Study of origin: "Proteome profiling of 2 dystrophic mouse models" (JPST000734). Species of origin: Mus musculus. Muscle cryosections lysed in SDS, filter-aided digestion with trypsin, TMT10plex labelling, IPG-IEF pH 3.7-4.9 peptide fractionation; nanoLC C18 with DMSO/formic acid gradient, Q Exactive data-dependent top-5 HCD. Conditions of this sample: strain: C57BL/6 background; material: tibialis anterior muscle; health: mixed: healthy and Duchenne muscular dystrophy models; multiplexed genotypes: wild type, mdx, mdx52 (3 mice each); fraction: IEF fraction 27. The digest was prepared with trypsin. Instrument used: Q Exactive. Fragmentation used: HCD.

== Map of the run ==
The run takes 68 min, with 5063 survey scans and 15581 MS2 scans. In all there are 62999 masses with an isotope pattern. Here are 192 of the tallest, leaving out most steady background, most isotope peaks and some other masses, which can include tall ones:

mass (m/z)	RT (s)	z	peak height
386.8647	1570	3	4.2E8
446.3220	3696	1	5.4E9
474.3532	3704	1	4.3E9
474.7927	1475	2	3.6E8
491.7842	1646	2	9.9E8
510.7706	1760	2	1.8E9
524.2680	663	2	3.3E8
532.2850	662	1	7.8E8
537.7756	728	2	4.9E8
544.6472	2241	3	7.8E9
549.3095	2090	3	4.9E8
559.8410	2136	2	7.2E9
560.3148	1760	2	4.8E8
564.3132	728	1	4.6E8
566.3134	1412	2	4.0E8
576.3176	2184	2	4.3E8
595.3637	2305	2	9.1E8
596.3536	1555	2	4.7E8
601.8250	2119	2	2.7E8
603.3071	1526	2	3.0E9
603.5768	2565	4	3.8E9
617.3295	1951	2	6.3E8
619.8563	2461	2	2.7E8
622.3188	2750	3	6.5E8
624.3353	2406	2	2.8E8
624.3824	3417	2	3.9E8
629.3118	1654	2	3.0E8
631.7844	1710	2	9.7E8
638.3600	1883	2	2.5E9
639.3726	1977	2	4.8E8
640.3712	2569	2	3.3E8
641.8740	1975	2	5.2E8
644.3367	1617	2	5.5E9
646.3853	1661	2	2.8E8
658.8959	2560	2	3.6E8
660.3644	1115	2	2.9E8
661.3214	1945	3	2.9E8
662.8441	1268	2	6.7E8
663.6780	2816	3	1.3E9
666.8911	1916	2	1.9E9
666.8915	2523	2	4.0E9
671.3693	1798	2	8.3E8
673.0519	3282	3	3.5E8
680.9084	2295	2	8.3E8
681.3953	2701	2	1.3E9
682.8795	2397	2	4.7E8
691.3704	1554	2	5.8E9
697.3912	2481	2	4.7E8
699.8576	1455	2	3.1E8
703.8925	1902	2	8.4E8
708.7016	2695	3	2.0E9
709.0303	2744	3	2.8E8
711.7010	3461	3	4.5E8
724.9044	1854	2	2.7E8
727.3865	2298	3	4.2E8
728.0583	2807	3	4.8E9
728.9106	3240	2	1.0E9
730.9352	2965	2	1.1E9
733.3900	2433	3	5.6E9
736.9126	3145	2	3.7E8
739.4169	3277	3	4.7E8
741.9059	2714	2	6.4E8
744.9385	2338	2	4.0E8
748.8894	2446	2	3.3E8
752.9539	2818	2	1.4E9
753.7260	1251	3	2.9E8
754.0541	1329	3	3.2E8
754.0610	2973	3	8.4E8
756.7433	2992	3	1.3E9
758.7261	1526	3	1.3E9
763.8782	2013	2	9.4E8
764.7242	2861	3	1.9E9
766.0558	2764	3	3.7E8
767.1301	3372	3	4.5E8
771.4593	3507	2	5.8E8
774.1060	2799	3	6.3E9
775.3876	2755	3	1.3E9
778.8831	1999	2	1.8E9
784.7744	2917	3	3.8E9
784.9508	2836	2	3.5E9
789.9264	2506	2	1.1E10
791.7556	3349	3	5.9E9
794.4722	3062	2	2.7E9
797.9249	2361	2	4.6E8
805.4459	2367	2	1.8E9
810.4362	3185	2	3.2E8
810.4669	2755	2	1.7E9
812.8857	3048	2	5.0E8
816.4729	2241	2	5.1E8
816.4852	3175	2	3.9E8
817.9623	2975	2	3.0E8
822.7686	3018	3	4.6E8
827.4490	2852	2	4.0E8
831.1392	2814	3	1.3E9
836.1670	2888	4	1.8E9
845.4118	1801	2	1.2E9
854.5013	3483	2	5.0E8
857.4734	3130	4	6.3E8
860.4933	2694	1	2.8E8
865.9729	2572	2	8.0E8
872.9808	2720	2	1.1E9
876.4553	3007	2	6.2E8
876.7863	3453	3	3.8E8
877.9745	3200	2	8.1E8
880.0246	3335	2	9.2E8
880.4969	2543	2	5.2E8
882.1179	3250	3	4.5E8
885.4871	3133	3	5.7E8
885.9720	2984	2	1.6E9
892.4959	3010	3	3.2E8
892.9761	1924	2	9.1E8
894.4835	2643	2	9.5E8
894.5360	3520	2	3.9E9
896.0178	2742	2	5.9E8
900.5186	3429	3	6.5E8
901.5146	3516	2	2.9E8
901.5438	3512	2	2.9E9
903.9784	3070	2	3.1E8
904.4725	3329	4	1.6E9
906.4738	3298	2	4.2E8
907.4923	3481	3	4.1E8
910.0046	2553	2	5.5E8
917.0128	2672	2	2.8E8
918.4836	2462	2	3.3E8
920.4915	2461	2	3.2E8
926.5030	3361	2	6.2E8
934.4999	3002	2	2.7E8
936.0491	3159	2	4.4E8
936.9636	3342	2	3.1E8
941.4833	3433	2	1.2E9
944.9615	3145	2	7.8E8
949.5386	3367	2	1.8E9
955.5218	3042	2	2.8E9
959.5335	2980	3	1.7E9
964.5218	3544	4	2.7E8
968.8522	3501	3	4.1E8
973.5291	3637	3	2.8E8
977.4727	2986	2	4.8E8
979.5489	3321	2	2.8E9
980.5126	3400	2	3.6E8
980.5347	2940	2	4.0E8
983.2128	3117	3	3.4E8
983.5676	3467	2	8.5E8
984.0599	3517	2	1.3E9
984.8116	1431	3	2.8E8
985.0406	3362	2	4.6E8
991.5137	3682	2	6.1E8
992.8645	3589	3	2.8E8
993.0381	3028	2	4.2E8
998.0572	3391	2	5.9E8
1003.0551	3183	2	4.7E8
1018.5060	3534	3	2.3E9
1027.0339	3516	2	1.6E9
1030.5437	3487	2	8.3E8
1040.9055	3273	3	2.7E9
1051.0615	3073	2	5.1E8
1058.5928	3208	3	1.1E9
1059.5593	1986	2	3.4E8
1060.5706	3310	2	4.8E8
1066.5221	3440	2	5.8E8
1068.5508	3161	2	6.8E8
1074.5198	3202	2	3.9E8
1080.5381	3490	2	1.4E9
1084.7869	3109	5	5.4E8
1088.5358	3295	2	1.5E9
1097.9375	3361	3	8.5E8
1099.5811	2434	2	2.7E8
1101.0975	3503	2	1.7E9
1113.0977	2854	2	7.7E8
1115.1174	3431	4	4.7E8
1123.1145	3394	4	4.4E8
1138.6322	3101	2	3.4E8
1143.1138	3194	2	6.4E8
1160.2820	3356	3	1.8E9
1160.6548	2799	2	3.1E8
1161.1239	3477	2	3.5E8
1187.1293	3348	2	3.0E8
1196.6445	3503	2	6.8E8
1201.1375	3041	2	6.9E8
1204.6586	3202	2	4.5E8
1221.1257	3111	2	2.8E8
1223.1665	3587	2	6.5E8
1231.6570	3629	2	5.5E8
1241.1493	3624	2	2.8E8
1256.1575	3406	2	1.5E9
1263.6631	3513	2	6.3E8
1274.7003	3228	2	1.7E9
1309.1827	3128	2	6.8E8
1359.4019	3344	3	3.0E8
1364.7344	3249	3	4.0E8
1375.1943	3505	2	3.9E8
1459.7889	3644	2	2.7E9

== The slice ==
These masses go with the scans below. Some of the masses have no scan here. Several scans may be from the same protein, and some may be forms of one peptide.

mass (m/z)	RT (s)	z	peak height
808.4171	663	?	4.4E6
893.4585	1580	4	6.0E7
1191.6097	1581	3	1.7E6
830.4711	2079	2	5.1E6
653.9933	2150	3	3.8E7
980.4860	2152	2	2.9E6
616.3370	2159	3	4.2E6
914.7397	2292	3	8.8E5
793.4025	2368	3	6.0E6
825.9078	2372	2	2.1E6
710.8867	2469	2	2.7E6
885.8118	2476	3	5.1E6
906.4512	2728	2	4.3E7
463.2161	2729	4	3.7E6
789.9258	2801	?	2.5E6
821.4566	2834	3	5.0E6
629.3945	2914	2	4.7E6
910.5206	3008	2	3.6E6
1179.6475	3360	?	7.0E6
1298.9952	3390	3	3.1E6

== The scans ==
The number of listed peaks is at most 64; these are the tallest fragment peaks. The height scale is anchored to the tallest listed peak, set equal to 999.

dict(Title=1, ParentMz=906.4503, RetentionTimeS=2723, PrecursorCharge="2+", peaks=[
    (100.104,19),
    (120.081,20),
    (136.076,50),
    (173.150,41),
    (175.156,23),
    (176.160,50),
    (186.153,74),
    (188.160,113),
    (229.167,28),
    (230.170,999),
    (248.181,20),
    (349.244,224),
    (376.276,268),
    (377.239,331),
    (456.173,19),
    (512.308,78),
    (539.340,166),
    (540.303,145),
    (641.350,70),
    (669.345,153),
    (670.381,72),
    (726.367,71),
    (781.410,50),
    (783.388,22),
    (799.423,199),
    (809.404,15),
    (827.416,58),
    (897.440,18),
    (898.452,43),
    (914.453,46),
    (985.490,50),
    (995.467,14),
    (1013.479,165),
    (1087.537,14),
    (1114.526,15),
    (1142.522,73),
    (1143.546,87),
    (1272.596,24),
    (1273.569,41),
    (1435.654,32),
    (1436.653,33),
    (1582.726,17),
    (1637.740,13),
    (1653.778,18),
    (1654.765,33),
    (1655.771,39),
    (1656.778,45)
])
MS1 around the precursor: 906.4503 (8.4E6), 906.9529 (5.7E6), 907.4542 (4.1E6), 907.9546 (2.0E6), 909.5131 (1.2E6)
Likeliest peptide: [+229.1629]-FYEGTADEMYK[+229.1629]
Chance of being right: 0.99
Ions assigned: whole tag at 230.170, b1 at 377.239, y1 at 376.276, a1 at 349.244, y4 at 799.423, y2 at 539.340, b7 at 1013.479, b3 at 669.345, b2 at 540.303, a2 at 512.308, b8 at 1142.522, y3 at 670.381, b4 at 726.367, a3 at 641.350, b5 at 827.416, y6 at 985.490, y4-H2O at 781.410, immonium Y at 136.076, y5 at 914.453, b6 at 898.452, b9 at 1273.569, y10 iso1 at 1436.653, y10 at 1435.654, y9 at 1272.596, immonium F at 120.081, prec-H2O++ at 897.440, a8 at 1114.526, b5-H2O at 809.404, b7-H2O at 995.467

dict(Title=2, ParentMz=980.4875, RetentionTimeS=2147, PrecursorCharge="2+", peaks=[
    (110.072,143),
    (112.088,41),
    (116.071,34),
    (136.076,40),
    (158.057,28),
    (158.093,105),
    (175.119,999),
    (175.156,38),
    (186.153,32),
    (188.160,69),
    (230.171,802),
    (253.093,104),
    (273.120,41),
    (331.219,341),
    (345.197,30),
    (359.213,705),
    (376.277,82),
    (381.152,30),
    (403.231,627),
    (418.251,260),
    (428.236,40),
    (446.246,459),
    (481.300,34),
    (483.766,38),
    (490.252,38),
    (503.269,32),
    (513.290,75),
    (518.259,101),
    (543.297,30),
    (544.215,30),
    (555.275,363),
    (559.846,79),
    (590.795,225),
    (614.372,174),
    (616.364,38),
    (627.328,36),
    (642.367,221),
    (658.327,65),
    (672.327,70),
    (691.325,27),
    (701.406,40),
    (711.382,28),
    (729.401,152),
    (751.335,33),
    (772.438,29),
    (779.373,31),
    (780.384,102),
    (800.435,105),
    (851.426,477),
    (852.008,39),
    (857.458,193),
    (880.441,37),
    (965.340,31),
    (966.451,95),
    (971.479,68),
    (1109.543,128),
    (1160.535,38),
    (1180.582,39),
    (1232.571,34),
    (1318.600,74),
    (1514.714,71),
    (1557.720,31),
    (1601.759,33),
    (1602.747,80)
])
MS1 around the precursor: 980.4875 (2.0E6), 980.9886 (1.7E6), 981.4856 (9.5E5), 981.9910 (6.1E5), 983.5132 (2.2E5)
Likeliest peptide: [+229.1629]-ESPVSAGHDAYVDLDR
Chance of being right: 0.99
Ions assigned: y1 at 175.119, whole tag at 230.171, b1 at 359.213, y3 at 403.231, y7 at 851.426, b2 at 446.246, b9++ at 555.275, a1 at 331.219, a2 at 418.251, b10++ at 590.795, b4 at 642.367, b7 at 857.458, a4 at 614.372, b5 at 729.401, immonium H at 110.072, b9 at 1109.543, b6 at 800.435, y1-NH3 at 158.093, internal HD at 253.093, y6 at 780.384, y4 at 518.259, y8 at 966.451, y12 at 1318.600, y14 at 1514.714, b11++ at 672.327, prec-H2O++ at 971.479, y2-NH3 at 273.120, immonium R-NH3 at 112.088, a5 at 701.406, immonium Y at 136.076, b2-H2O at 428.236, b10 at 1180.582, y10 at 1160.535, y15 at 1601.759, b13++ at 779.373, b3 at 543.297, internal AGHD at 381.152, a6 at 772.438, b5-H2O at 711.382

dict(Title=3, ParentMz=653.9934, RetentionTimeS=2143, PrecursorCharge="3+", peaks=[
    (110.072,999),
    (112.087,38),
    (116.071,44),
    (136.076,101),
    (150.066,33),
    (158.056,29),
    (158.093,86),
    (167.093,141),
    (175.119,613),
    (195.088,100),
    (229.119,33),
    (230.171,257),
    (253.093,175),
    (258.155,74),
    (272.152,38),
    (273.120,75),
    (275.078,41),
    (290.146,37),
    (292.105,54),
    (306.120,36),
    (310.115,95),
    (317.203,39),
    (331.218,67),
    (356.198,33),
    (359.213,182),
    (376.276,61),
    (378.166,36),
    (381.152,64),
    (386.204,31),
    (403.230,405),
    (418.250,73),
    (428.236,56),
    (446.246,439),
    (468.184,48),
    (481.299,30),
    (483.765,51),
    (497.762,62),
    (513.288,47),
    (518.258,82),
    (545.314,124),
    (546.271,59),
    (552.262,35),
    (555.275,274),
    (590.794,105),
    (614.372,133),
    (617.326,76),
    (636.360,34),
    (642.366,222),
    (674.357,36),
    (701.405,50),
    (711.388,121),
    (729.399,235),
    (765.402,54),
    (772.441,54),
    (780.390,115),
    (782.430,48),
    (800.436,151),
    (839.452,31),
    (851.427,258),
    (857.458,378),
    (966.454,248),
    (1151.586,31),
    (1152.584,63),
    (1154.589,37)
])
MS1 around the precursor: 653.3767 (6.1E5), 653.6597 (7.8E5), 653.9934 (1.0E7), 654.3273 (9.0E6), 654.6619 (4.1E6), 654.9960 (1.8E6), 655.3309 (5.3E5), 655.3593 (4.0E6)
Same neutral mass as scan 2, at another charge and at about the same time. Shared peaks include scan 2's b9++, b10++, y1, y3, y4, y6, y7 and y8.
Likeliest peptide: [+229.1629]-ESPVSAGHDAYVDLDR
Chance of being right: 0.99
Ions assigned: immonium H at 110.072, y1 at 175.119, b2 at 446.246, y3 at 403.230, b7 at 857.458, b9++ at 555.275, y7 at 851.427, whole tag at 230.171, y8 at 966.454, b5 at 729.399, b4 at 642.366, b1 at 359.213, internal HD at 253.093, b6 at 800.436, internal GH-CO at 167.093, a4 at 614.372, b5-H2O at 711.388, y6 at 780.390, b10++ at 590.794, immonium Y at 136.076, internal GH at 195.088, internal GHD at 310.115, y1-NH3 at 158.093, y4 at 518.258, y5 at 617.326, y2-NH3 at 273.120, a2 at 418.250, a1 at 331.218, internal AGHD at 381.152, b8++ at 497.762, b9-H2O++ at 546.271, b2-H2O at 428.236, a6 at 772.441, a5 at 701.405, b6-H2O at 782.430, immonium R-NH3 at 112.087, y2 at 290.146, internal YVD at 378.166, y9++ at 552.262, internal DL at 229.119, y3-NH3 at 386.204, b7-H2O at 839.452

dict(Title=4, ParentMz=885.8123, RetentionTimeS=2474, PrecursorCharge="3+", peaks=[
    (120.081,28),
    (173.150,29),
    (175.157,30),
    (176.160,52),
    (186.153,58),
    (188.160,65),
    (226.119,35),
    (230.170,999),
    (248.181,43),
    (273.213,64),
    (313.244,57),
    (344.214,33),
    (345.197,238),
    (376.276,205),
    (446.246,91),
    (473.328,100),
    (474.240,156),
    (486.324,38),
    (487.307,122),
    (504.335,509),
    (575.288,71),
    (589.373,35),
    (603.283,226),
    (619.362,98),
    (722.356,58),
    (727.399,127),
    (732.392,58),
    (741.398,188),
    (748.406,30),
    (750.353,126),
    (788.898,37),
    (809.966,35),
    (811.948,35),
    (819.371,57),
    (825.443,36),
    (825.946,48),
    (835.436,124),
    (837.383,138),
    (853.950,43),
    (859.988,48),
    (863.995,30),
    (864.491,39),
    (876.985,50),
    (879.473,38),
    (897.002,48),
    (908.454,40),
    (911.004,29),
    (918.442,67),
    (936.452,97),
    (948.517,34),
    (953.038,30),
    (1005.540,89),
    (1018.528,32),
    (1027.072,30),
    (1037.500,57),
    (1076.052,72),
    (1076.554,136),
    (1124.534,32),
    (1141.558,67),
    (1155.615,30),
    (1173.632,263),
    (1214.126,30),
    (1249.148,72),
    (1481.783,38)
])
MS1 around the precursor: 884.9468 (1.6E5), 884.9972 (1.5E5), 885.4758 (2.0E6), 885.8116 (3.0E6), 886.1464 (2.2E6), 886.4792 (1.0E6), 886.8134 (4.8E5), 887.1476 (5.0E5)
Likeliest peptide: [+229.1629]-DEEFSVTSK[+229.1629]PAGLSEDQK[+229.1629] picked at isotope +1
Chance of being right: 0.99
Ions assigned: whole tag at 230.170, y2 at 504.335, y9 at 1173.632, b1 at 345.197, b3 at 603.283, y1 at 376.276, b9++ at 741.398, b2 at 474.240, b5 at 837.383, b16++ iso1 at 1076.554, b4 at 750.353, y5 at 835.436, y2-NH3 at 487.307, y3 at 619.362, b6 at 936.452, a2 at 446.246, y7 at 1005.540, b16++ at 1076.052, a3 at 575.288, b6-H2O at 918.442, a4 at 722.356, b9-H2O++ at 732.392, b5-H2O at 819.371, b7 at 1037.500, b11++ iso1 at 825.946, y12++ at 859.988, b12++ at 853.950, a6 at 908.454, y2-H2O at 486.324, prec-H2O+++ at 879.473, b9 at 1481.783, b11++ at 825.443, internal PAG at 226.119, y6 at 948.517, b15++ at 1018.528, b8 at 1124.534, y17++ at 1155.615, y4 at 748.406, y14++ at 953.038, immonium F at 120.081

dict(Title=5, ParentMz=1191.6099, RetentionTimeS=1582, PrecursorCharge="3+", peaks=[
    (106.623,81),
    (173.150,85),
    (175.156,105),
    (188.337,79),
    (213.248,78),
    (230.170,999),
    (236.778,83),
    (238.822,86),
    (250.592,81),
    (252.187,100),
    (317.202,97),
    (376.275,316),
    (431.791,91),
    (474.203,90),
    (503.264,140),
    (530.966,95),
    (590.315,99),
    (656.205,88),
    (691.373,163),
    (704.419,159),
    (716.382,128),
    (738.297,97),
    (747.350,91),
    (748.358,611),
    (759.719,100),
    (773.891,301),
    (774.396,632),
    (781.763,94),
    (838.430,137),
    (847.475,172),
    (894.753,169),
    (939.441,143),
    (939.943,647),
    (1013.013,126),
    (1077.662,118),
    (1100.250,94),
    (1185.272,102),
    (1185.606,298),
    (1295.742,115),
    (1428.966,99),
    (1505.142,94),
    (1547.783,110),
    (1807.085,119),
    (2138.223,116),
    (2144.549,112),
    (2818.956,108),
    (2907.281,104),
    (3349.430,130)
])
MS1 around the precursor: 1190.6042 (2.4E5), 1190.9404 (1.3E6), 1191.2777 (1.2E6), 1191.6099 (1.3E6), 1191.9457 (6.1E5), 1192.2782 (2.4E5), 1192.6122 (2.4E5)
Likeliest peptide: [+229.1629]-SGENEAQK[+229.1629]EDSEDTGELSESQEK[+229.1629]K[+229.1629] picked at isotope +2
Chance of being right: 0.90
Ions assigned: whole tag at 230.170, b13++ iso1 at 939.943, b10++ iso1 at 774.396, y1 at 376.275, b10++ at 773.891, prec-NH3+++ iso1 at 1185.606, y11++ at 847.475, b13++ at 939.441, b3 at 503.264, b9++ at 716.382, y14++ at 1013.013, y5 at 1077.662, prec-NH3+++ at 1185.272, b1 at 317.202, y3++ at 431.791

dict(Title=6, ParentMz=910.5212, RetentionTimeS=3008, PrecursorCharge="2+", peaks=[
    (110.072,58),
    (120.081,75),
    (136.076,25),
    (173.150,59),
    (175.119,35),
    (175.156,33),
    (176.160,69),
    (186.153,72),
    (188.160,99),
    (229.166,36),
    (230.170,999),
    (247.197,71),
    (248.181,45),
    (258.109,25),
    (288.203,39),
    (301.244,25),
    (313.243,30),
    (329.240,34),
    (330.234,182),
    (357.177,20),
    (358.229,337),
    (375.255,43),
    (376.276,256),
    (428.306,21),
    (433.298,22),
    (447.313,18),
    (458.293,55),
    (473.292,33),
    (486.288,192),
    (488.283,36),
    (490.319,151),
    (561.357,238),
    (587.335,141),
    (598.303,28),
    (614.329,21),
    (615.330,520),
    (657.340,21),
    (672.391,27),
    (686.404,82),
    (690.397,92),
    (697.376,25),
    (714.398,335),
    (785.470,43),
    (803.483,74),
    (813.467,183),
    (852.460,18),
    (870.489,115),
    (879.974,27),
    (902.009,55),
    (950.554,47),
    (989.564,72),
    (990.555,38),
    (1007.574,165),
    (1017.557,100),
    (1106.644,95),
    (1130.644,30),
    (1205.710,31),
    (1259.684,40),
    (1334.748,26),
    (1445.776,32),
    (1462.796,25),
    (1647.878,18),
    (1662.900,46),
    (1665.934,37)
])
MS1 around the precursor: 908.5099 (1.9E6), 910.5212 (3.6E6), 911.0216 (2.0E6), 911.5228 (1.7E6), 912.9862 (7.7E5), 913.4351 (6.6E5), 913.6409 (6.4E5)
Likeliest peptide: [+229.1629]-QQEVVGFLEANK[+229.1629]
Chance of being right: 0.99
Ions assigned: whole tag at 230.170, b3 at 615.330, b1 at 358.229, b4 at 714.398, y1 at 376.276, y3 at 561.357, b2 at 486.288, b5 at 813.467, a1 at 330.234, y7 at 1007.574, y2 at 490.319, a3 at 587.335, b6 at 870.489, b7 at 1017.557, y8 at 1106.644, y4 at 690.397, a4 at 686.404, immonium F at 120.081, y5 at 803.483, y7-H2O at 989.564, prec-NH3++ at 902.009, a2 at 458.293, y6 at 950.554, y5-H2O at 785.470, b9 at 1259.684, y7-NH3 at 990.555, y2-NH3 at 473.292, y11-NH3 at 1445.776, y9 at 1205.710, b8 at 1130.644, b3-NH3 at 598.303, y4-H2O at 672.391, y10 at 1334.748, internal QE at 258.109, b4-NH3 at 697.376, internal QEV at 357.177

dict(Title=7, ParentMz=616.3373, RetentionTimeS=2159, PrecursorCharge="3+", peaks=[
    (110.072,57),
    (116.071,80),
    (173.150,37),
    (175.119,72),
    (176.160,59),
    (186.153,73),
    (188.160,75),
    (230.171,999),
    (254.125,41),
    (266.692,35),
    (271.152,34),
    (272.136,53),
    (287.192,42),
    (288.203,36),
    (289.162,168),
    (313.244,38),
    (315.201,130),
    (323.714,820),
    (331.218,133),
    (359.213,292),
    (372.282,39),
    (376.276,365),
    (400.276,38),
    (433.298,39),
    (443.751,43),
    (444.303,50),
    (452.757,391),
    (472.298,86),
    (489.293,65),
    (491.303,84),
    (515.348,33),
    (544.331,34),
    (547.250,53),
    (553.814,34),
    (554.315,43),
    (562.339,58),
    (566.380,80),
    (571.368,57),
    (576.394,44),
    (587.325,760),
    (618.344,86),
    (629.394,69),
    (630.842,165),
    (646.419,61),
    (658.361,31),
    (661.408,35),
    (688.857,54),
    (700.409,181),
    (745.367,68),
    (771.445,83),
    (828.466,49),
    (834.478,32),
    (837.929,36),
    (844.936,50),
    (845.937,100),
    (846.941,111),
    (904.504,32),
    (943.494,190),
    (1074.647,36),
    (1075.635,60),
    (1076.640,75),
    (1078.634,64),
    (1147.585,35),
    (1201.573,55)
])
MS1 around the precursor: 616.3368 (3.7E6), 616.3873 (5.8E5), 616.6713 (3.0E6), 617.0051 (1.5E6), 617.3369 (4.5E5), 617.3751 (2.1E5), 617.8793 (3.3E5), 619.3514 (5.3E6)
Likeliest peptide: [+229.1629]-ELDIAGDE[+14.0157]DNRK[+229.1629]
Chance of being right: 0.70
Not ruled out: [+229.1629]-ELDIAGDED[+14.0157]NRK[+229.1629] - 0.15
The doubt is over which residue is modified.
Ions assigned (best match): whole tag at 230.171, y3++ at 323.714, b3 at 587.325, y5++ at 452.757, y1 at 376.276, b1 at 359.213, b7 at 943.494, b4 at 700.409, y9++ at 630.842, a1 at 331.218, y3-NH3++ at 315.201, b2 at 472.298, b5 at 771.445, y3-NH3 at 629.394, y3 at 646.419, b9 at 1201.573, a2 at 444.303, b6 at 828.466, y5-H2O++ at 443.751, y8 at 1147.585, y2++ at 266.692, internal NR at 271.152, y2-NH3 at 515.348, y5 at 904.504

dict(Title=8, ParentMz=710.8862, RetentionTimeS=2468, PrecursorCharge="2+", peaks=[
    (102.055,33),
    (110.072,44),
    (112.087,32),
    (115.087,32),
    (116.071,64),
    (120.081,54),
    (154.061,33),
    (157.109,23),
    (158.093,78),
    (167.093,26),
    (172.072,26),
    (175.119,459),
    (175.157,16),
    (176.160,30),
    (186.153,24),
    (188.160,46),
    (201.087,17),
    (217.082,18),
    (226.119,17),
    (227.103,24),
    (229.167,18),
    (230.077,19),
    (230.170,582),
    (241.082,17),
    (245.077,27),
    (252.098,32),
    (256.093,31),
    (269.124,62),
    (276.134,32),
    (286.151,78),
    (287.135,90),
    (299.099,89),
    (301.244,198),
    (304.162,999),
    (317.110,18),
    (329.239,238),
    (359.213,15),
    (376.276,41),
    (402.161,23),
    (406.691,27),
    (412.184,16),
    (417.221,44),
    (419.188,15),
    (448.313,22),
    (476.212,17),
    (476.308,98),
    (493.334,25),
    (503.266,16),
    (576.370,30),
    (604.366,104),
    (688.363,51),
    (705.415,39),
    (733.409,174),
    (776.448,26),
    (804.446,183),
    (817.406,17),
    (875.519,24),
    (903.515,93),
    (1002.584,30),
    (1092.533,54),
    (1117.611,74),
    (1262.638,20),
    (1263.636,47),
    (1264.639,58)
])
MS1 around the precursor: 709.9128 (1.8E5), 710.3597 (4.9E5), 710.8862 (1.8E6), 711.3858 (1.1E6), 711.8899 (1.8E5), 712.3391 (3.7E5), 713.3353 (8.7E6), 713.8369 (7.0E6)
Likeliest peptide: [+229.1629]-VFQEAVVDER
Chance of being right: 0.99
Ions assigned: y2 at 304.162, whole tag at 230.170, y1 at 175.119, b1 at 329.239, a1 at 301.244, b5 at 804.446, b4 at 733.409, b3 at 604.366, b2 at 476.308, b6 at 903.515, y2-NH3 at 287.135, y2-H2O at 286.151, y1-NH3 at 158.093, b8 at 1117.611, y9 at 1092.533, immonium F at 120.081, y6 at 688.363, a4 at 705.415, immonium E at 102.055, internal FQ at 276.134, immonium R-NH3 at 112.087, b7 at 1002.584, a3 at 576.370, internal DE at 245.077, a5 at 776.448, a6 at 875.519, y1-H2O at 157.109, y3-NH3 at 402.161, a2 at 448.313, internal DE-CO at 217.082, internal FQEA at 476.212, y7 at 817.406, internal EA at 201.087, y3 at 419.188

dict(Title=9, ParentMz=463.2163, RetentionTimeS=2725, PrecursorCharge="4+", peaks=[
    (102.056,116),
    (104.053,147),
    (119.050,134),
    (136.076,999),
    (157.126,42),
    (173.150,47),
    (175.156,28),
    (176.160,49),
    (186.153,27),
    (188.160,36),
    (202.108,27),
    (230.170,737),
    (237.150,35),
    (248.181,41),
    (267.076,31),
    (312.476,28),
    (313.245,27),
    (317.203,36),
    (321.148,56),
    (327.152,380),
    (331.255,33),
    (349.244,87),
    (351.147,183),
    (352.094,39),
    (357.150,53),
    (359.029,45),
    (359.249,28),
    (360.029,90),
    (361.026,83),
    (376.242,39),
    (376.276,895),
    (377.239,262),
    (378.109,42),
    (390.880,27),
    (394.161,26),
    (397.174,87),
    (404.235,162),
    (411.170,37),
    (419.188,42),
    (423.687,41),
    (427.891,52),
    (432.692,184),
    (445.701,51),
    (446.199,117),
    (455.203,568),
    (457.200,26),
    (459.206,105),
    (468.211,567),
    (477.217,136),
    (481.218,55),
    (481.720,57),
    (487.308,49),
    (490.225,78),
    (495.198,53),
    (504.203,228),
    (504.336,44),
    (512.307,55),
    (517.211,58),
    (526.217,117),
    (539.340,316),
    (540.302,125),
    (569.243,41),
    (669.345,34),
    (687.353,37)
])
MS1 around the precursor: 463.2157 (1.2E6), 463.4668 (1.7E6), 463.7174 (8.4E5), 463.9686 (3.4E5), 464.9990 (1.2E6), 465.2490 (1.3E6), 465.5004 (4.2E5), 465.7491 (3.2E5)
Relative to scan 1, the neutral mass is about 37.95 Da heavier. The peaks in common include that scan's b1, b2, b3, y1 and y2.
Likeliest peptide: [+229.1629]-FYEGTADEMYK[+229.1629], carrying a calcium ion in place of two protons (+37.947 Da) at an undetermined site
Chance of being right: 0.90
Ions assigned: immonium Y at 136.076, y1 at 376.276, whole tag at 230.170, y2 at 539.340, b1 at 377.239, immonium M at 104.053, b2 at 540.302, immonium E at 102.056, a1 at 349.244, a2 at 512.307, y4++ at 419.188, b3 at 669.345, y1-NH3 at 359.249

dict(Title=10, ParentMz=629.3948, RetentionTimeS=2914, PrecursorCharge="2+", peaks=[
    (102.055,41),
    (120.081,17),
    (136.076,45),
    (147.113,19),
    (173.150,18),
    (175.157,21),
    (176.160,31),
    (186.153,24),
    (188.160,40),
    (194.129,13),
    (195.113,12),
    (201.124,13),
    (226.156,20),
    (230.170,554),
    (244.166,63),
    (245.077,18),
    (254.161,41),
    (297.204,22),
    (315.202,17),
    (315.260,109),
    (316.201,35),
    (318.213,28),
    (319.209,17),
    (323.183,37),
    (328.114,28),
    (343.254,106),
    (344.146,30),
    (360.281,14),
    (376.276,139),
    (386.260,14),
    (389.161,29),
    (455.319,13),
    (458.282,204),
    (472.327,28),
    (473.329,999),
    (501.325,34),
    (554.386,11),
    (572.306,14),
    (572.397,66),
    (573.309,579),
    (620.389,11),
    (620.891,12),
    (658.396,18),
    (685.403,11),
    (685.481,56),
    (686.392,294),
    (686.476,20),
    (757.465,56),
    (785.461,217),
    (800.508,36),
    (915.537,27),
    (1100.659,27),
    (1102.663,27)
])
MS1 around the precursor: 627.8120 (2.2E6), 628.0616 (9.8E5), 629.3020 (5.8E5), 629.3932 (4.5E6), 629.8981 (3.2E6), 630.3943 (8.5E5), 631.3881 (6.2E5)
Likeliest peptide: [+229.1629]-IDDLVPK[+229.1629]
Chance of being right: 0.99
Ions assigned: y2 at 473.329, b3 at 573.309, whole tag at 230.170, b4 at 686.392, b5 at 785.461, b2 at 458.282, y1 at 376.276, a1 at 315.260, b1 at 343.254, y3 at 572.397, a5 at 757.465, y4 at 685.481, y5 at 800.508, internal DDL at 344.146, y6 at 915.537, a4 at 658.396, y2-H2O at 455.319, prec-H2O++ iso1 at 620.891, y3-H2O at 554.386, prec-H2O++ at 620.389

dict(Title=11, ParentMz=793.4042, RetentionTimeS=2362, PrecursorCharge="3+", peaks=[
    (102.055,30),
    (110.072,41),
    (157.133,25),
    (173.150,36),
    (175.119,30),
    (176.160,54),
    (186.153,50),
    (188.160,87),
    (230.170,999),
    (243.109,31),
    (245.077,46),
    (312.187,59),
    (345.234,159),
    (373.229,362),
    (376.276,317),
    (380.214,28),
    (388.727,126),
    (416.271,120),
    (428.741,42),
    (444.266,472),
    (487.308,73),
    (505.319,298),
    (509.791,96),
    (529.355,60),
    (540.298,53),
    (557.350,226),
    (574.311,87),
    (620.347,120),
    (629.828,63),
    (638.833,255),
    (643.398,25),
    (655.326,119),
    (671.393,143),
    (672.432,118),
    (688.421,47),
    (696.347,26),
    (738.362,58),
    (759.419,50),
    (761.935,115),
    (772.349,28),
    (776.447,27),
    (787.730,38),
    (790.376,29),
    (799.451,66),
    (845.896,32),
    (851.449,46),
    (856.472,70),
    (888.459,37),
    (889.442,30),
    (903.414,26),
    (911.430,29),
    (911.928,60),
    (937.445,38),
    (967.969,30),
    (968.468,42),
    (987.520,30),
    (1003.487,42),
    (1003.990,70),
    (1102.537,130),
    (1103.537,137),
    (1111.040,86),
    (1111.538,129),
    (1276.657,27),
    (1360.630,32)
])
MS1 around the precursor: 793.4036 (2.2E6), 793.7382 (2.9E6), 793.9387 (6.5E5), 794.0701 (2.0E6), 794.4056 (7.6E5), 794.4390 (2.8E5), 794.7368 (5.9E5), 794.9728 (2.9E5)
Likeliest peptide: [+229.1629]-E[+14.0157]AINQGMDEELERDEK[+229.1629]
Chance of being right: 0.90
Ions assigned: whole tag at 230.170, b2 at 444.266, b1 at 373.229, y1 at 376.276, y2 at 505.319, y8++ at 638.833, b3 at 557.350, a1 at 345.234, b4 at 671.393, b8 iso1 at 1103.537, b8 at 1102.537, y4++ at 388.727, y3 at 620.347, a2 at 416.271, y6++ at 509.791, y7++ at 574.311, y2-H2O at 487.308, y15++ iso1 at 1003.990, b6 at 856.472, b5 at 799.451, y8-H2O++ at 629.828, a3 at 529.355, y13++ iso1 at 911.928, y4-NH3 at 759.419, internal DE at 245.077, y14++ iso1 at 968.468, y15++ at 1003.487, b14++ at 937.445, prec-NH3+++ at 787.730, y5-NH3 at 888.459, y12-NH3++ at 845.896, b10 at 1360.630, internal NQ at 243.109, y14++ at 967.969, immonium E at 102.055, b7 at 987.520, y13++ at 911.430, y11++ at 790.376, y4-NH3++ at 380.214, y8 at 1276.657, y4 at 776.447, y9++ at 696.347, a4 at 643.398

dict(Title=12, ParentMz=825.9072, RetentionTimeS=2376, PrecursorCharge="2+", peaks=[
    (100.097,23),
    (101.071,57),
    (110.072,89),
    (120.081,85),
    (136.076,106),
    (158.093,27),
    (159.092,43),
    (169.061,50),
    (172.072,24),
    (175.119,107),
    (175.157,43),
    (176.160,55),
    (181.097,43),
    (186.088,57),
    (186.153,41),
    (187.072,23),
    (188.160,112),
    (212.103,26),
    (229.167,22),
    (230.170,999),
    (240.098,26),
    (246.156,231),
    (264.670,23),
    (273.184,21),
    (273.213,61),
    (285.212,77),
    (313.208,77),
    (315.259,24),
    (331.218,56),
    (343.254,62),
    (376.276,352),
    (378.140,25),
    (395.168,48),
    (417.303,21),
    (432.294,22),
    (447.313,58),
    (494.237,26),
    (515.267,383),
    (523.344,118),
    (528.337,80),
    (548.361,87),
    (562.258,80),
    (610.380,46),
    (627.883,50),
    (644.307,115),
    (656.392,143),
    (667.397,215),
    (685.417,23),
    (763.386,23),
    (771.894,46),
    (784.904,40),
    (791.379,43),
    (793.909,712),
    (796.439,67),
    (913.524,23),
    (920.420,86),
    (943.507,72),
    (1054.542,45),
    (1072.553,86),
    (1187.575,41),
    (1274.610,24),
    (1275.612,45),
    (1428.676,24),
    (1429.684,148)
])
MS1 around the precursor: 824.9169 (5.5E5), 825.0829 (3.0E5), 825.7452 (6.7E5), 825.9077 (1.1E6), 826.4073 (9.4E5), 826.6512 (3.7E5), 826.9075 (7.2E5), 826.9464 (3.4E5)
Likeliest peptide: [+229.1629]-M[+15.9949]SDEFEGSFK[+229.1629]
Chance of being right: 0.99
Ions assigned: whole tag at 230.170, prec-CH4SO++ at 793.909, b3-CH4SO at 515.267, y1 at 376.276, y4 at 667.397, y2 at 523.344, b4-CH4SO at 644.307, y7 at 1072.553, b6-CH4SO at 920.420, immonium F at 120.081, y6 at 943.507, y5 at 796.439, y3 at 610.380, y7-H2O at 1054.542, b5-CH4SO at 791.379, y8 at 1187.575, y9 at 1274.610

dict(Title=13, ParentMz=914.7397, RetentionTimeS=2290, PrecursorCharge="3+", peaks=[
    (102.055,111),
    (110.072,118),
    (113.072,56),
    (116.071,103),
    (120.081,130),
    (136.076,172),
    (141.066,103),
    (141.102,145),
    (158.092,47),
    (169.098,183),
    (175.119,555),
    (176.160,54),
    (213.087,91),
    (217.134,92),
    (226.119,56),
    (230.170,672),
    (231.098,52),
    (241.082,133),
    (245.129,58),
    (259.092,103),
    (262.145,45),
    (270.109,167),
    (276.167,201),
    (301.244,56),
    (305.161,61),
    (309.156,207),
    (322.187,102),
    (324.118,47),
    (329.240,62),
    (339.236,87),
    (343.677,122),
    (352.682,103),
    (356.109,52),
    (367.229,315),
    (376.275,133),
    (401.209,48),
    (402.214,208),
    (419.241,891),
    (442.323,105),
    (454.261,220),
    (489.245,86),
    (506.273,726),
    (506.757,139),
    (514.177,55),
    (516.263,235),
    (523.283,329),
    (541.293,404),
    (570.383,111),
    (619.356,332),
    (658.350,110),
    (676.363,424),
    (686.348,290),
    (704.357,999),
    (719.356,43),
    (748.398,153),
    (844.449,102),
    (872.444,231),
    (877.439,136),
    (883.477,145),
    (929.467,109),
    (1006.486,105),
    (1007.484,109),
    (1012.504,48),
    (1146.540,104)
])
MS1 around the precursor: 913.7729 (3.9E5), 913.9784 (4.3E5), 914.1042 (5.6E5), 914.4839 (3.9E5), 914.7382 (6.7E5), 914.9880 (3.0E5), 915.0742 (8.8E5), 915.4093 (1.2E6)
Likeliest peptide: [+229.1629]-HSSYPAGTEEDEGM[+15.9949]EEELSPFR
Chance of being right: 0.99
Ions assigned: b4 at 704.357, y3 at 419.241, y4 at 506.273, whole tag at 230.170, y1 at 175.119, a4 at 676.363, b3 at 541.293, y5 at 619.356, b3-H2O at 523.283, b1 at 367.229, b4-H2O at 686.348, b6 at 872.444, b2 at 454.261, y3-NH3 at 402.214, internal PA at 169.098, immonium Y at 136.076, y6 at 748.398, internal PA-CO at 141.102, b8-H2O++ at 506.757, y7 at 877.439, internal EE-H2O at 241.082, immonium F at 120.081, b4-H2O++ at 343.677, immonium H at 110.072, immonium E at 102.055, b7 at 929.467, y8 iso1 at 1007.484, y8 at 1006.486, y10-CH4SO at 1146.540, internal EE at 259.092, b4++ at 352.682, a6 at 844.449, y2 at 322.187, internal TE-H2O at 213.087, a1 at 339.236, y4-NH3 at 489.245, y2-NH3 at 305.161, y4-NH3++ at 245.129, internal PAG at 226.119, internal TE at 231.098, b5++ at 401.209, b8-H2O at 1012.504, y1-NH3 at 158.092, b3-H2O++ at 262.145

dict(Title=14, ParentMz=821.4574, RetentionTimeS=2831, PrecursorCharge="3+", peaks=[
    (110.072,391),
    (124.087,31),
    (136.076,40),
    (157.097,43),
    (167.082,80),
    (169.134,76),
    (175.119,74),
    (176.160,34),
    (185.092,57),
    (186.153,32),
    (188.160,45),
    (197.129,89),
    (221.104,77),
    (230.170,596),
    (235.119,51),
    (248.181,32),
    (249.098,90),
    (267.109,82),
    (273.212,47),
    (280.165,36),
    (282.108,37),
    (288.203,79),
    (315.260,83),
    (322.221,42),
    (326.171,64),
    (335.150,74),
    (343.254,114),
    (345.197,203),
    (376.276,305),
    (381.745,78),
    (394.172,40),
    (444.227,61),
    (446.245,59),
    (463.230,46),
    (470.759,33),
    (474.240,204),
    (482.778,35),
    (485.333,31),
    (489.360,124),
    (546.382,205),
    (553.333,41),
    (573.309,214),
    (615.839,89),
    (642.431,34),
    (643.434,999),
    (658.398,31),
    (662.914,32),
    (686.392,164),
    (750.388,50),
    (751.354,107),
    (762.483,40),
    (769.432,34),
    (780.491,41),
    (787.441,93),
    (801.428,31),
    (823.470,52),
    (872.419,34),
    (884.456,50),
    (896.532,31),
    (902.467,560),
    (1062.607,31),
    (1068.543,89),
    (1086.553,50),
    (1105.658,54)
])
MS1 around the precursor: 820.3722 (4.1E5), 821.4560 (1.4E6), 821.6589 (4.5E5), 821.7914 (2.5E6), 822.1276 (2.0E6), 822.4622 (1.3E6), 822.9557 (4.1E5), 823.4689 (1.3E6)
Likeliest peptide: [+229.1629]-DEVLTDPSLASPVEHPGLK[+229.1629]
Chance of being right: 0.99
Ions assigned: y4 at 643.434, whole tag at 230.170, b6 at 902.467, immonium H at 110.072, y1 at 376.276, b3 at 573.309, y3 at 546.382, b2 at 474.240, b1 at 345.197, b4 at 686.392, y2 at 489.360, b5 at 787.441, internal EH-H2O at 249.098, internal PV at 197.129, b8-H2O at 1068.543, internal EH at 267.109, internal PS-H2O at 167.082, internal PV-CO at 169.134, internal PVE at 326.171, a2 at 446.245, internal PS at 185.092, y8 at 1105.658, internal HP at 235.119, b8 at 1086.553, b6-H2O at 884.456, internal PVEH at 463.230, internal PS-CO at 157.097, y4++ at 322.221, y5 at 780.491, y8++ at 553.333, b5-H2O at 769.432, a4 at 658.398

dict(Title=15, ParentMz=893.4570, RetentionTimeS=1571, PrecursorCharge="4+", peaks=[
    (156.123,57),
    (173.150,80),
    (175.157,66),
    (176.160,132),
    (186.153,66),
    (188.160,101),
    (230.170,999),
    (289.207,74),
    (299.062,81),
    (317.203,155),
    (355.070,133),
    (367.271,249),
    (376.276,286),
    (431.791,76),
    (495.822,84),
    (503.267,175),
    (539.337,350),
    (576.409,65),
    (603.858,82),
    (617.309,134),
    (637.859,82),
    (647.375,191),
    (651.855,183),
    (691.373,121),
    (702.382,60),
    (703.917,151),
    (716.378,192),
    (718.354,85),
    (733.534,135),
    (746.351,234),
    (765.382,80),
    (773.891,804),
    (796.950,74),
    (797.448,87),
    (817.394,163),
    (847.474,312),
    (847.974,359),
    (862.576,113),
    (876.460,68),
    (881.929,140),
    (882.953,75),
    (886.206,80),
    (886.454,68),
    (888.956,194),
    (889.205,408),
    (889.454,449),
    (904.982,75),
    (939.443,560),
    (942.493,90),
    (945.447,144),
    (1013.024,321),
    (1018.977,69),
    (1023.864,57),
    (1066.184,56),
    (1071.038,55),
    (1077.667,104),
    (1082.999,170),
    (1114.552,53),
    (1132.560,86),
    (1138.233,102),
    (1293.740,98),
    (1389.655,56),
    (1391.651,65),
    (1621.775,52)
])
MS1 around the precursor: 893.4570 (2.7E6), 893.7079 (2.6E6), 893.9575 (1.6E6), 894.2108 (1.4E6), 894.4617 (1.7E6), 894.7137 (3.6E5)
Likeliest peptide: [+229.1629]-SGENEAQK[+229.1629]EDSEDTGELSESQEK[+229.1629]K[+229.1629]
Chance of being right: 0.99
Ions assigned: whole tag at 230.170, b10++ at 773.891, b13++ at 939.443, prec-NH3++++ iso1 at 889.454, prec-NH3++++ at 889.205, y11++ iso1 at 847.974, y5++ at 539.337, y14++ at 1013.024, y11++ at 847.474, y1 at 376.276, y2++ at 367.271, b5 at 746.351, prec-H2O++++ at 888.956, b9++ at 716.378, y7++ at 647.375, b8++ at 651.855, b3 at 503.267, b16++ at 1082.999, b6 at 817.394, b1 at 317.203, y8++ at 703.917, b7 at 945.447, b12++ at 881.929, y2 at 733.534, b4 at 617.309, y3 at 862.576, y5 at 1077.667, y7 at 1293.740, y19+++ at 942.493, y10++ iso1 at 797.448, a5 at 718.354, y4++ at 495.822, y6++ at 603.858, b10-NH3++ at 765.382, y3++ at 431.791, y12++ at 904.982, a1 at 289.207, y10++ at 796.950

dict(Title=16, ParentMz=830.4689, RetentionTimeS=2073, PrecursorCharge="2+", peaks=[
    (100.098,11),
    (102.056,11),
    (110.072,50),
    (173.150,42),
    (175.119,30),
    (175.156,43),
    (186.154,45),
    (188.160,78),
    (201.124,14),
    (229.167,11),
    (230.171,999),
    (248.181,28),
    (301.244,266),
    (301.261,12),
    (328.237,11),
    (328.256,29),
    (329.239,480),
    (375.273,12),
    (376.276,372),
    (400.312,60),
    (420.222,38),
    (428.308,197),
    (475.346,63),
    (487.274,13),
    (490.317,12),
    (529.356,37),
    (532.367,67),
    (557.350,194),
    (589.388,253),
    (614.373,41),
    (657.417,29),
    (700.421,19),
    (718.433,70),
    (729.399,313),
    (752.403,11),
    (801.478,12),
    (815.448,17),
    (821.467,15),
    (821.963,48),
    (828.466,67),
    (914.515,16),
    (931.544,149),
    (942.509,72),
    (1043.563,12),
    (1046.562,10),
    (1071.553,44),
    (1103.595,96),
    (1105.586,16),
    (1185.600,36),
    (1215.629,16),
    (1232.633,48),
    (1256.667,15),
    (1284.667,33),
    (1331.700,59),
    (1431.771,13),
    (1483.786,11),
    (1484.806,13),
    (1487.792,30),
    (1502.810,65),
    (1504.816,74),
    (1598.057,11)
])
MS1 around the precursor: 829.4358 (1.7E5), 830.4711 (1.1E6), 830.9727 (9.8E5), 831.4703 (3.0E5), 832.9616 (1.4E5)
Likeliest peptide: [+229.1629]-VVEGDVNEGGVK[+229.1629]
Chance of being right: 0.99
Ions assigned: whole tag at 230.171, b1 at 329.239, y1 at 376.276, b5 at 729.399, a1 at 301.244, y4 at 589.388, b2 at 428.308, b3 at 557.350, y7 at 931.544, y9 at 1103.595, b7 at 942.509, y5 at 718.433, b6 at 828.466, y3 at 532.367, y2 at 475.346, a2 at 400.312, y11 at 1331.700, prec-NH3++ at 821.963, y10 at 1232.633, b8 at 1071.553, b4 at 614.373, a3 at 529.356, b10 at 1185.600, b11 at 1284.667, y5-H2O at 700.421, y6-NH3 at 815.448, y7-NH3 at 914.515, prec-H2O++ at 821.467, a11 at 1256.667, a8 at 1043.563, immonium E at 102.056, y8 at 1046.562

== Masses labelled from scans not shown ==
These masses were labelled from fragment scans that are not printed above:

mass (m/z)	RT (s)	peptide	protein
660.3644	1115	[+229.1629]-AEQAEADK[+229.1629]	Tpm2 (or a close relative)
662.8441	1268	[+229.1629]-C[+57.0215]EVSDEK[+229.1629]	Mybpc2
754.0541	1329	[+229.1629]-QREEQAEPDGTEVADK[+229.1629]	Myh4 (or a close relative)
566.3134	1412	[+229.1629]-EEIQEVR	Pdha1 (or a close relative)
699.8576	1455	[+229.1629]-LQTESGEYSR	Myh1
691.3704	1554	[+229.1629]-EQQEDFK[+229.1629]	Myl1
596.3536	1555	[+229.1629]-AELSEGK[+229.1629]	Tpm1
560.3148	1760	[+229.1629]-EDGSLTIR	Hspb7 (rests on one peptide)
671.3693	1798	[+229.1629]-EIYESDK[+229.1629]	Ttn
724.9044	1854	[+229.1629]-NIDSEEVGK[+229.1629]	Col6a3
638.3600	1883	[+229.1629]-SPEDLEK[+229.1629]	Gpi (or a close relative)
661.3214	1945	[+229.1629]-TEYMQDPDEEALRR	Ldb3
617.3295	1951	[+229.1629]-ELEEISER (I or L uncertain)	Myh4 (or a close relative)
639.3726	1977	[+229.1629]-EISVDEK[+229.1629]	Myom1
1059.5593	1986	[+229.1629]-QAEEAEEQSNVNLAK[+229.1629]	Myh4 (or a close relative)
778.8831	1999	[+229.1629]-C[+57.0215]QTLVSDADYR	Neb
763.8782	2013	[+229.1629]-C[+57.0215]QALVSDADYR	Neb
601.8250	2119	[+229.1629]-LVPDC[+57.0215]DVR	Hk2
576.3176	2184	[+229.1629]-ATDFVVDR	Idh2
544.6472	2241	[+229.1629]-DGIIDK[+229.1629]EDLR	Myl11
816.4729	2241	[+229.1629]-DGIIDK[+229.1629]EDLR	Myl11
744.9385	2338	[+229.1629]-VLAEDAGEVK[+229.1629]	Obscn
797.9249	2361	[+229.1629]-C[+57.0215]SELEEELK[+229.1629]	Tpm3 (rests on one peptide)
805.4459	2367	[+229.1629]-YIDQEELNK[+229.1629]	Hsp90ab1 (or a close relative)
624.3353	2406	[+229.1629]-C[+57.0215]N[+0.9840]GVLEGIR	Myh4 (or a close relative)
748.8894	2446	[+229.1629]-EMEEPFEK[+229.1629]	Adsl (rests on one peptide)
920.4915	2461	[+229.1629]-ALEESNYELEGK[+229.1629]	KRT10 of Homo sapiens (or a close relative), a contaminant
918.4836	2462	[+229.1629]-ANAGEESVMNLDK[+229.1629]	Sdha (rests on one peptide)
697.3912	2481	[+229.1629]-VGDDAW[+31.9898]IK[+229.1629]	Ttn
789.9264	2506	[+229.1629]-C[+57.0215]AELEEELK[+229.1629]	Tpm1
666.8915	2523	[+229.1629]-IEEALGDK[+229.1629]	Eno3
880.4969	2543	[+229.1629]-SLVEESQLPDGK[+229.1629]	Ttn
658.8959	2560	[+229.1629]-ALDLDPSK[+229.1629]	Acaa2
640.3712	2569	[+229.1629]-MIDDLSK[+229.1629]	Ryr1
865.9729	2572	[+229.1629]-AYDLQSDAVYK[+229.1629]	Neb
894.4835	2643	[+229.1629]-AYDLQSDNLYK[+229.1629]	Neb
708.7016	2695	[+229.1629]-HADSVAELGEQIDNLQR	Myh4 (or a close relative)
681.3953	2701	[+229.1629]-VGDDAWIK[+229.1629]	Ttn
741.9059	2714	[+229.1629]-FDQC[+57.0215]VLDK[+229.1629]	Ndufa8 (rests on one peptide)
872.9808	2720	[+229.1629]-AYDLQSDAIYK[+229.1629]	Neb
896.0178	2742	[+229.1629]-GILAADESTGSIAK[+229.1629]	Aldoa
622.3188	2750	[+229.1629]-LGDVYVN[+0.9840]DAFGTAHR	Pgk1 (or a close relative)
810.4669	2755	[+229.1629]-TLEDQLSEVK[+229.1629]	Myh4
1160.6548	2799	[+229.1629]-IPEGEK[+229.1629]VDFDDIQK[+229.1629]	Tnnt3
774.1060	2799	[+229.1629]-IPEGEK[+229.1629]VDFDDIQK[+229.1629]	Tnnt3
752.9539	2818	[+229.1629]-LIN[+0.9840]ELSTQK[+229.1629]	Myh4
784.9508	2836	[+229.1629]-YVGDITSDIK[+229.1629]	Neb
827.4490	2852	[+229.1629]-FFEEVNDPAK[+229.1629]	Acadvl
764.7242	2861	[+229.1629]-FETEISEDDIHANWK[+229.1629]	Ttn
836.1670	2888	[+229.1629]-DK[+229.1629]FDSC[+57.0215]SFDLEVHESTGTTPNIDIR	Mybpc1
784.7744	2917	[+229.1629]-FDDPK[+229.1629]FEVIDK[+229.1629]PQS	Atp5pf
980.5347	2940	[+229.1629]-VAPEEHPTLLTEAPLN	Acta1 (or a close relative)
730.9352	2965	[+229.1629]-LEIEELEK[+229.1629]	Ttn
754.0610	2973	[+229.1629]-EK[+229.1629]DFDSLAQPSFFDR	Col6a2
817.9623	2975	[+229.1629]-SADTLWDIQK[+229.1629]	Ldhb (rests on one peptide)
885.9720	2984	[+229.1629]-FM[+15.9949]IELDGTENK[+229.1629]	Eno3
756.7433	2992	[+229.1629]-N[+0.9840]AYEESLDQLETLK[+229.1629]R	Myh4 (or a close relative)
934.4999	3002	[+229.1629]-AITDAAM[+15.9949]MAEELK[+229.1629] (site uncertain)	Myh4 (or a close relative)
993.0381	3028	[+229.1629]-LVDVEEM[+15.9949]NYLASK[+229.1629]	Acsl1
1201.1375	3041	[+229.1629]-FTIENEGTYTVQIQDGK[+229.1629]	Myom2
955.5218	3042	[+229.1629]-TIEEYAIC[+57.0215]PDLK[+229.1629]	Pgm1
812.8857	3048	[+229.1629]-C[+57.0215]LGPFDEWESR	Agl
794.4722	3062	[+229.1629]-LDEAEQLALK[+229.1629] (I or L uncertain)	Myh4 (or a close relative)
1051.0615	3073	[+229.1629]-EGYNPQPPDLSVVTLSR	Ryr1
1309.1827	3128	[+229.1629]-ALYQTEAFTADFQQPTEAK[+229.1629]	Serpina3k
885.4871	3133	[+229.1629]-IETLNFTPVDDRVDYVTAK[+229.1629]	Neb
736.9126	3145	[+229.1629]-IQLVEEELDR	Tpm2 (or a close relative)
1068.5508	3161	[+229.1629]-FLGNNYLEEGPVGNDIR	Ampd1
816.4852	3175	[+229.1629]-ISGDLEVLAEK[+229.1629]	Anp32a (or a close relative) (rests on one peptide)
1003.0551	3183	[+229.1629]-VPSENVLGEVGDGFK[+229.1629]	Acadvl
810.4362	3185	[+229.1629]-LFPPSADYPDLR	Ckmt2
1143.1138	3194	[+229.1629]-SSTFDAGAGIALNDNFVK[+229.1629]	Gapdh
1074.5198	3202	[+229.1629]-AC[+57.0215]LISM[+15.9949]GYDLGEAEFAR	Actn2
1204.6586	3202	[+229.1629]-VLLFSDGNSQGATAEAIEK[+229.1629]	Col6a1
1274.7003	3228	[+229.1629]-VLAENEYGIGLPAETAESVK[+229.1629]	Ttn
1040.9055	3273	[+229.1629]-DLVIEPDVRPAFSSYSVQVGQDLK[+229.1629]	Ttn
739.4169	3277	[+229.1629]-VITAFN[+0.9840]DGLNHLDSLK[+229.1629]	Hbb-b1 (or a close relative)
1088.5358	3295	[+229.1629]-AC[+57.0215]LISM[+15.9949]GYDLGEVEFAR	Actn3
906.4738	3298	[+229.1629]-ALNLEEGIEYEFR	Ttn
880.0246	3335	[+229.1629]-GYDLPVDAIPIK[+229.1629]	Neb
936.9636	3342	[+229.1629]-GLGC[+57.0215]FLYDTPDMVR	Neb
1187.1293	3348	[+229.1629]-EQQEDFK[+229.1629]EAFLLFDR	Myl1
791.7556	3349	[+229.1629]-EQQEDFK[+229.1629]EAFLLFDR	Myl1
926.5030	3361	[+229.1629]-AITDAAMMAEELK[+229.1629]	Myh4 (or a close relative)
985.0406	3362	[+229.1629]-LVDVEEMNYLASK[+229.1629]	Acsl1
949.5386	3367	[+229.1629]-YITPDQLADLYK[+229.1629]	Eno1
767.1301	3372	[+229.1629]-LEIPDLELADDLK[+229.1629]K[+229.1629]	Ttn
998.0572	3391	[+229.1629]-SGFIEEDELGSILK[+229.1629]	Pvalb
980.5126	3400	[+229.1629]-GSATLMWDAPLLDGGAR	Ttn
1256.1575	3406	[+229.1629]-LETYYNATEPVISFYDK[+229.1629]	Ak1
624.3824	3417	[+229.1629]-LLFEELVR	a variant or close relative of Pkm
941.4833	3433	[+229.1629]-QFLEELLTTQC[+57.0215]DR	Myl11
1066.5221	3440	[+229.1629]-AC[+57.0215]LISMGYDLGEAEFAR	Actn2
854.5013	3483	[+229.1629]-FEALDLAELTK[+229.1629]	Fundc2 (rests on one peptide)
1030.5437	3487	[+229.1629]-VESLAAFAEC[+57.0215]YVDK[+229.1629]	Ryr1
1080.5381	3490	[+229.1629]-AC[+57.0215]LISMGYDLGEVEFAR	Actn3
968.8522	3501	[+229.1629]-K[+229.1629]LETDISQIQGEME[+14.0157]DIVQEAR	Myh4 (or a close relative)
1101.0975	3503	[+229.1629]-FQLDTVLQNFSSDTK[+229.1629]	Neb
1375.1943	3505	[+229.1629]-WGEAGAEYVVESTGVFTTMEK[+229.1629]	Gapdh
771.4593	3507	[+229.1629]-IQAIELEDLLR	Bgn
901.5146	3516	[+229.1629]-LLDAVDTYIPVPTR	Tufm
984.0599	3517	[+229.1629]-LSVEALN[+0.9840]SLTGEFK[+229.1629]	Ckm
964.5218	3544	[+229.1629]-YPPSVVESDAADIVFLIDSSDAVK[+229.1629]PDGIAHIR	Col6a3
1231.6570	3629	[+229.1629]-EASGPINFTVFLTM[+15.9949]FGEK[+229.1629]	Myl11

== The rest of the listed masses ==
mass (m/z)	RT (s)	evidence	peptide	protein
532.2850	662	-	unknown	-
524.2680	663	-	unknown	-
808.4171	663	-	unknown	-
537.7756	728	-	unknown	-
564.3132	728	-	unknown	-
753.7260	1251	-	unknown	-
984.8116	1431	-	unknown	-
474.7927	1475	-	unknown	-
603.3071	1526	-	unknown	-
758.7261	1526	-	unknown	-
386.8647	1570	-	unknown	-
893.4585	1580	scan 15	[+229.1629]-SGENEAQK[+229.1629]EDSEDTGELSESQEK[+229.1629]K[+229.1629]	Sh3bgr
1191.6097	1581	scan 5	[+229.1629]-SGENEAQK[+229.1629]EDSEDTGELSESQEK[+229.1629]K[+229.1629] picked at isotope +2	Sh3bgr
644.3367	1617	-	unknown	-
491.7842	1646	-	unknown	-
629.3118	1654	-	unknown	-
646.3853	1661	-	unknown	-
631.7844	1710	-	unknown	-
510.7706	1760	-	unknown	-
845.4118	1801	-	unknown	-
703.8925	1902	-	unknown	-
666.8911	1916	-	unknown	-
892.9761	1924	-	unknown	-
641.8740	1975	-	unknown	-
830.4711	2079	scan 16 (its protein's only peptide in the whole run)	[+229.1629]-VVEGDVNEGGVK[+229.1629]	Reep1 (rests on one peptide)
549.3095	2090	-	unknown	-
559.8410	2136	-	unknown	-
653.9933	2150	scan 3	[+229.1629]-ESPVSAGHDAYVDLDR	Hook3
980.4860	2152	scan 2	[+229.1629]-ESPVSAGHDAYVDLDR	Hook3
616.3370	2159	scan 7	[+229.1629]-ELDIAGDE[+14.0157]DNRK[+229.1629] (site uncertain)	Sh3bgr
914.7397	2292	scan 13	[+229.1629]-HSSYPAGTEEDEGM[+15.9949]EEELSPFR	Bad
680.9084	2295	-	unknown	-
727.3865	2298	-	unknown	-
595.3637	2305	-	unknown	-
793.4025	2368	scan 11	[+229.1629]-E[+14.0157]AINQGMDEELERDEK[+229.1629]	Pdhb
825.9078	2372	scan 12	[+229.1629]-M[+15.9949]SDEFEGSFK[+229.1629]	Bad
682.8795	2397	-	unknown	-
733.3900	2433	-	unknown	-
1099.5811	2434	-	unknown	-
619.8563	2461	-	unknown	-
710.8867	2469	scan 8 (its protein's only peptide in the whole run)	[+229.1629]-VFQEAVVDER	Smg7 (rests on one peptide)
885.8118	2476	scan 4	[+229.1629]-DEEFSVTSK[+229.1629]PAGLSEDQK[+229.1629] picked at isotope +1	Cmya5
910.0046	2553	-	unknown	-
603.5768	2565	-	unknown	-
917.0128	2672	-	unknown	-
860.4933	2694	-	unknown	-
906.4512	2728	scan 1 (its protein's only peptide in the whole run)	[+229.1629]-FYEGTADEMYK[+229.1629]	Hagh (rests on one peptide)
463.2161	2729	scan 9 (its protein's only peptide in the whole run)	[+229.1629]-FYEGTADEMYK[+229.1629] + a calcium ion in place of two protons (+37.947 Da) (site open)	Hagh (rests on one peptide)
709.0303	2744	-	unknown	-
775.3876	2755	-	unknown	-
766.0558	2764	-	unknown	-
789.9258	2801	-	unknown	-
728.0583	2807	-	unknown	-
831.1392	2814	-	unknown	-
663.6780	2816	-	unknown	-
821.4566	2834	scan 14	[+229.1629]-DEVLTDPSLASPVEHPGLK[+229.1629]	Cmya5
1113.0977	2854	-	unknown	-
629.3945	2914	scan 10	[+229.1629]-IDDLVPK[+229.1629]	Alg2
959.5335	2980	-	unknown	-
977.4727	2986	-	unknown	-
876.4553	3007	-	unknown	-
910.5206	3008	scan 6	[+229.1629]-QQEVVGFLEANK[+229.1629]	Sh3bgr
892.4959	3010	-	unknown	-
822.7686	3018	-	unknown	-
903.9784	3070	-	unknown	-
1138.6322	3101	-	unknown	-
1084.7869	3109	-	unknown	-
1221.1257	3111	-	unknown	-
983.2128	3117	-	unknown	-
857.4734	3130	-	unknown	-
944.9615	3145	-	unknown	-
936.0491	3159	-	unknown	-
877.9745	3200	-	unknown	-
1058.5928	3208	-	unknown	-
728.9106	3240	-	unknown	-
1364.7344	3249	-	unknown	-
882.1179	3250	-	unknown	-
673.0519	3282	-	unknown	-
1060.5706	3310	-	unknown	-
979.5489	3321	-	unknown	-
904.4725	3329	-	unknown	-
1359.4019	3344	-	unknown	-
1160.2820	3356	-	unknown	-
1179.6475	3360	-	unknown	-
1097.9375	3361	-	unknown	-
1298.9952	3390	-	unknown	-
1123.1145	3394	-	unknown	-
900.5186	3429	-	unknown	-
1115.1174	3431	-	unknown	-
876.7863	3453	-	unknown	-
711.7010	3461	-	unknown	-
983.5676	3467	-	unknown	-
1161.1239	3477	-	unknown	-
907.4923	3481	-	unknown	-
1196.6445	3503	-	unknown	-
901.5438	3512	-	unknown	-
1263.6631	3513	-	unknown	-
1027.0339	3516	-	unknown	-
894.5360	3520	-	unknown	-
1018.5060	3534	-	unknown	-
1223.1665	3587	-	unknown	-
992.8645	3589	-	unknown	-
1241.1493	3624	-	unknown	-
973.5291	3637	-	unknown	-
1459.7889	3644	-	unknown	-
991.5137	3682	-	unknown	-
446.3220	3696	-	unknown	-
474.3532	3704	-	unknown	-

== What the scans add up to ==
- Scans 4 and 14: 2 peptides of Cardiomyopathy-associated protein 5 (Cmya5, Q70KF4). These scans cover residues 1544-1562 and 2600-2617 of its 3739 residues.
- Scans 5, 6, 7 and 15: 3 peptides of SH3 domain-binding glutamic acid-rich protein (Sh3bgr, Q9WUZ7). These scans cover residues 20-31, 36-47 and 136-159 of its 214 residues.
- Scans 12 and 13: 2 peptides of Bcl2-associated agonist of cell death (Bad, Q61337). These scans cover residues 110-131 and 154-163 of its 204 residues.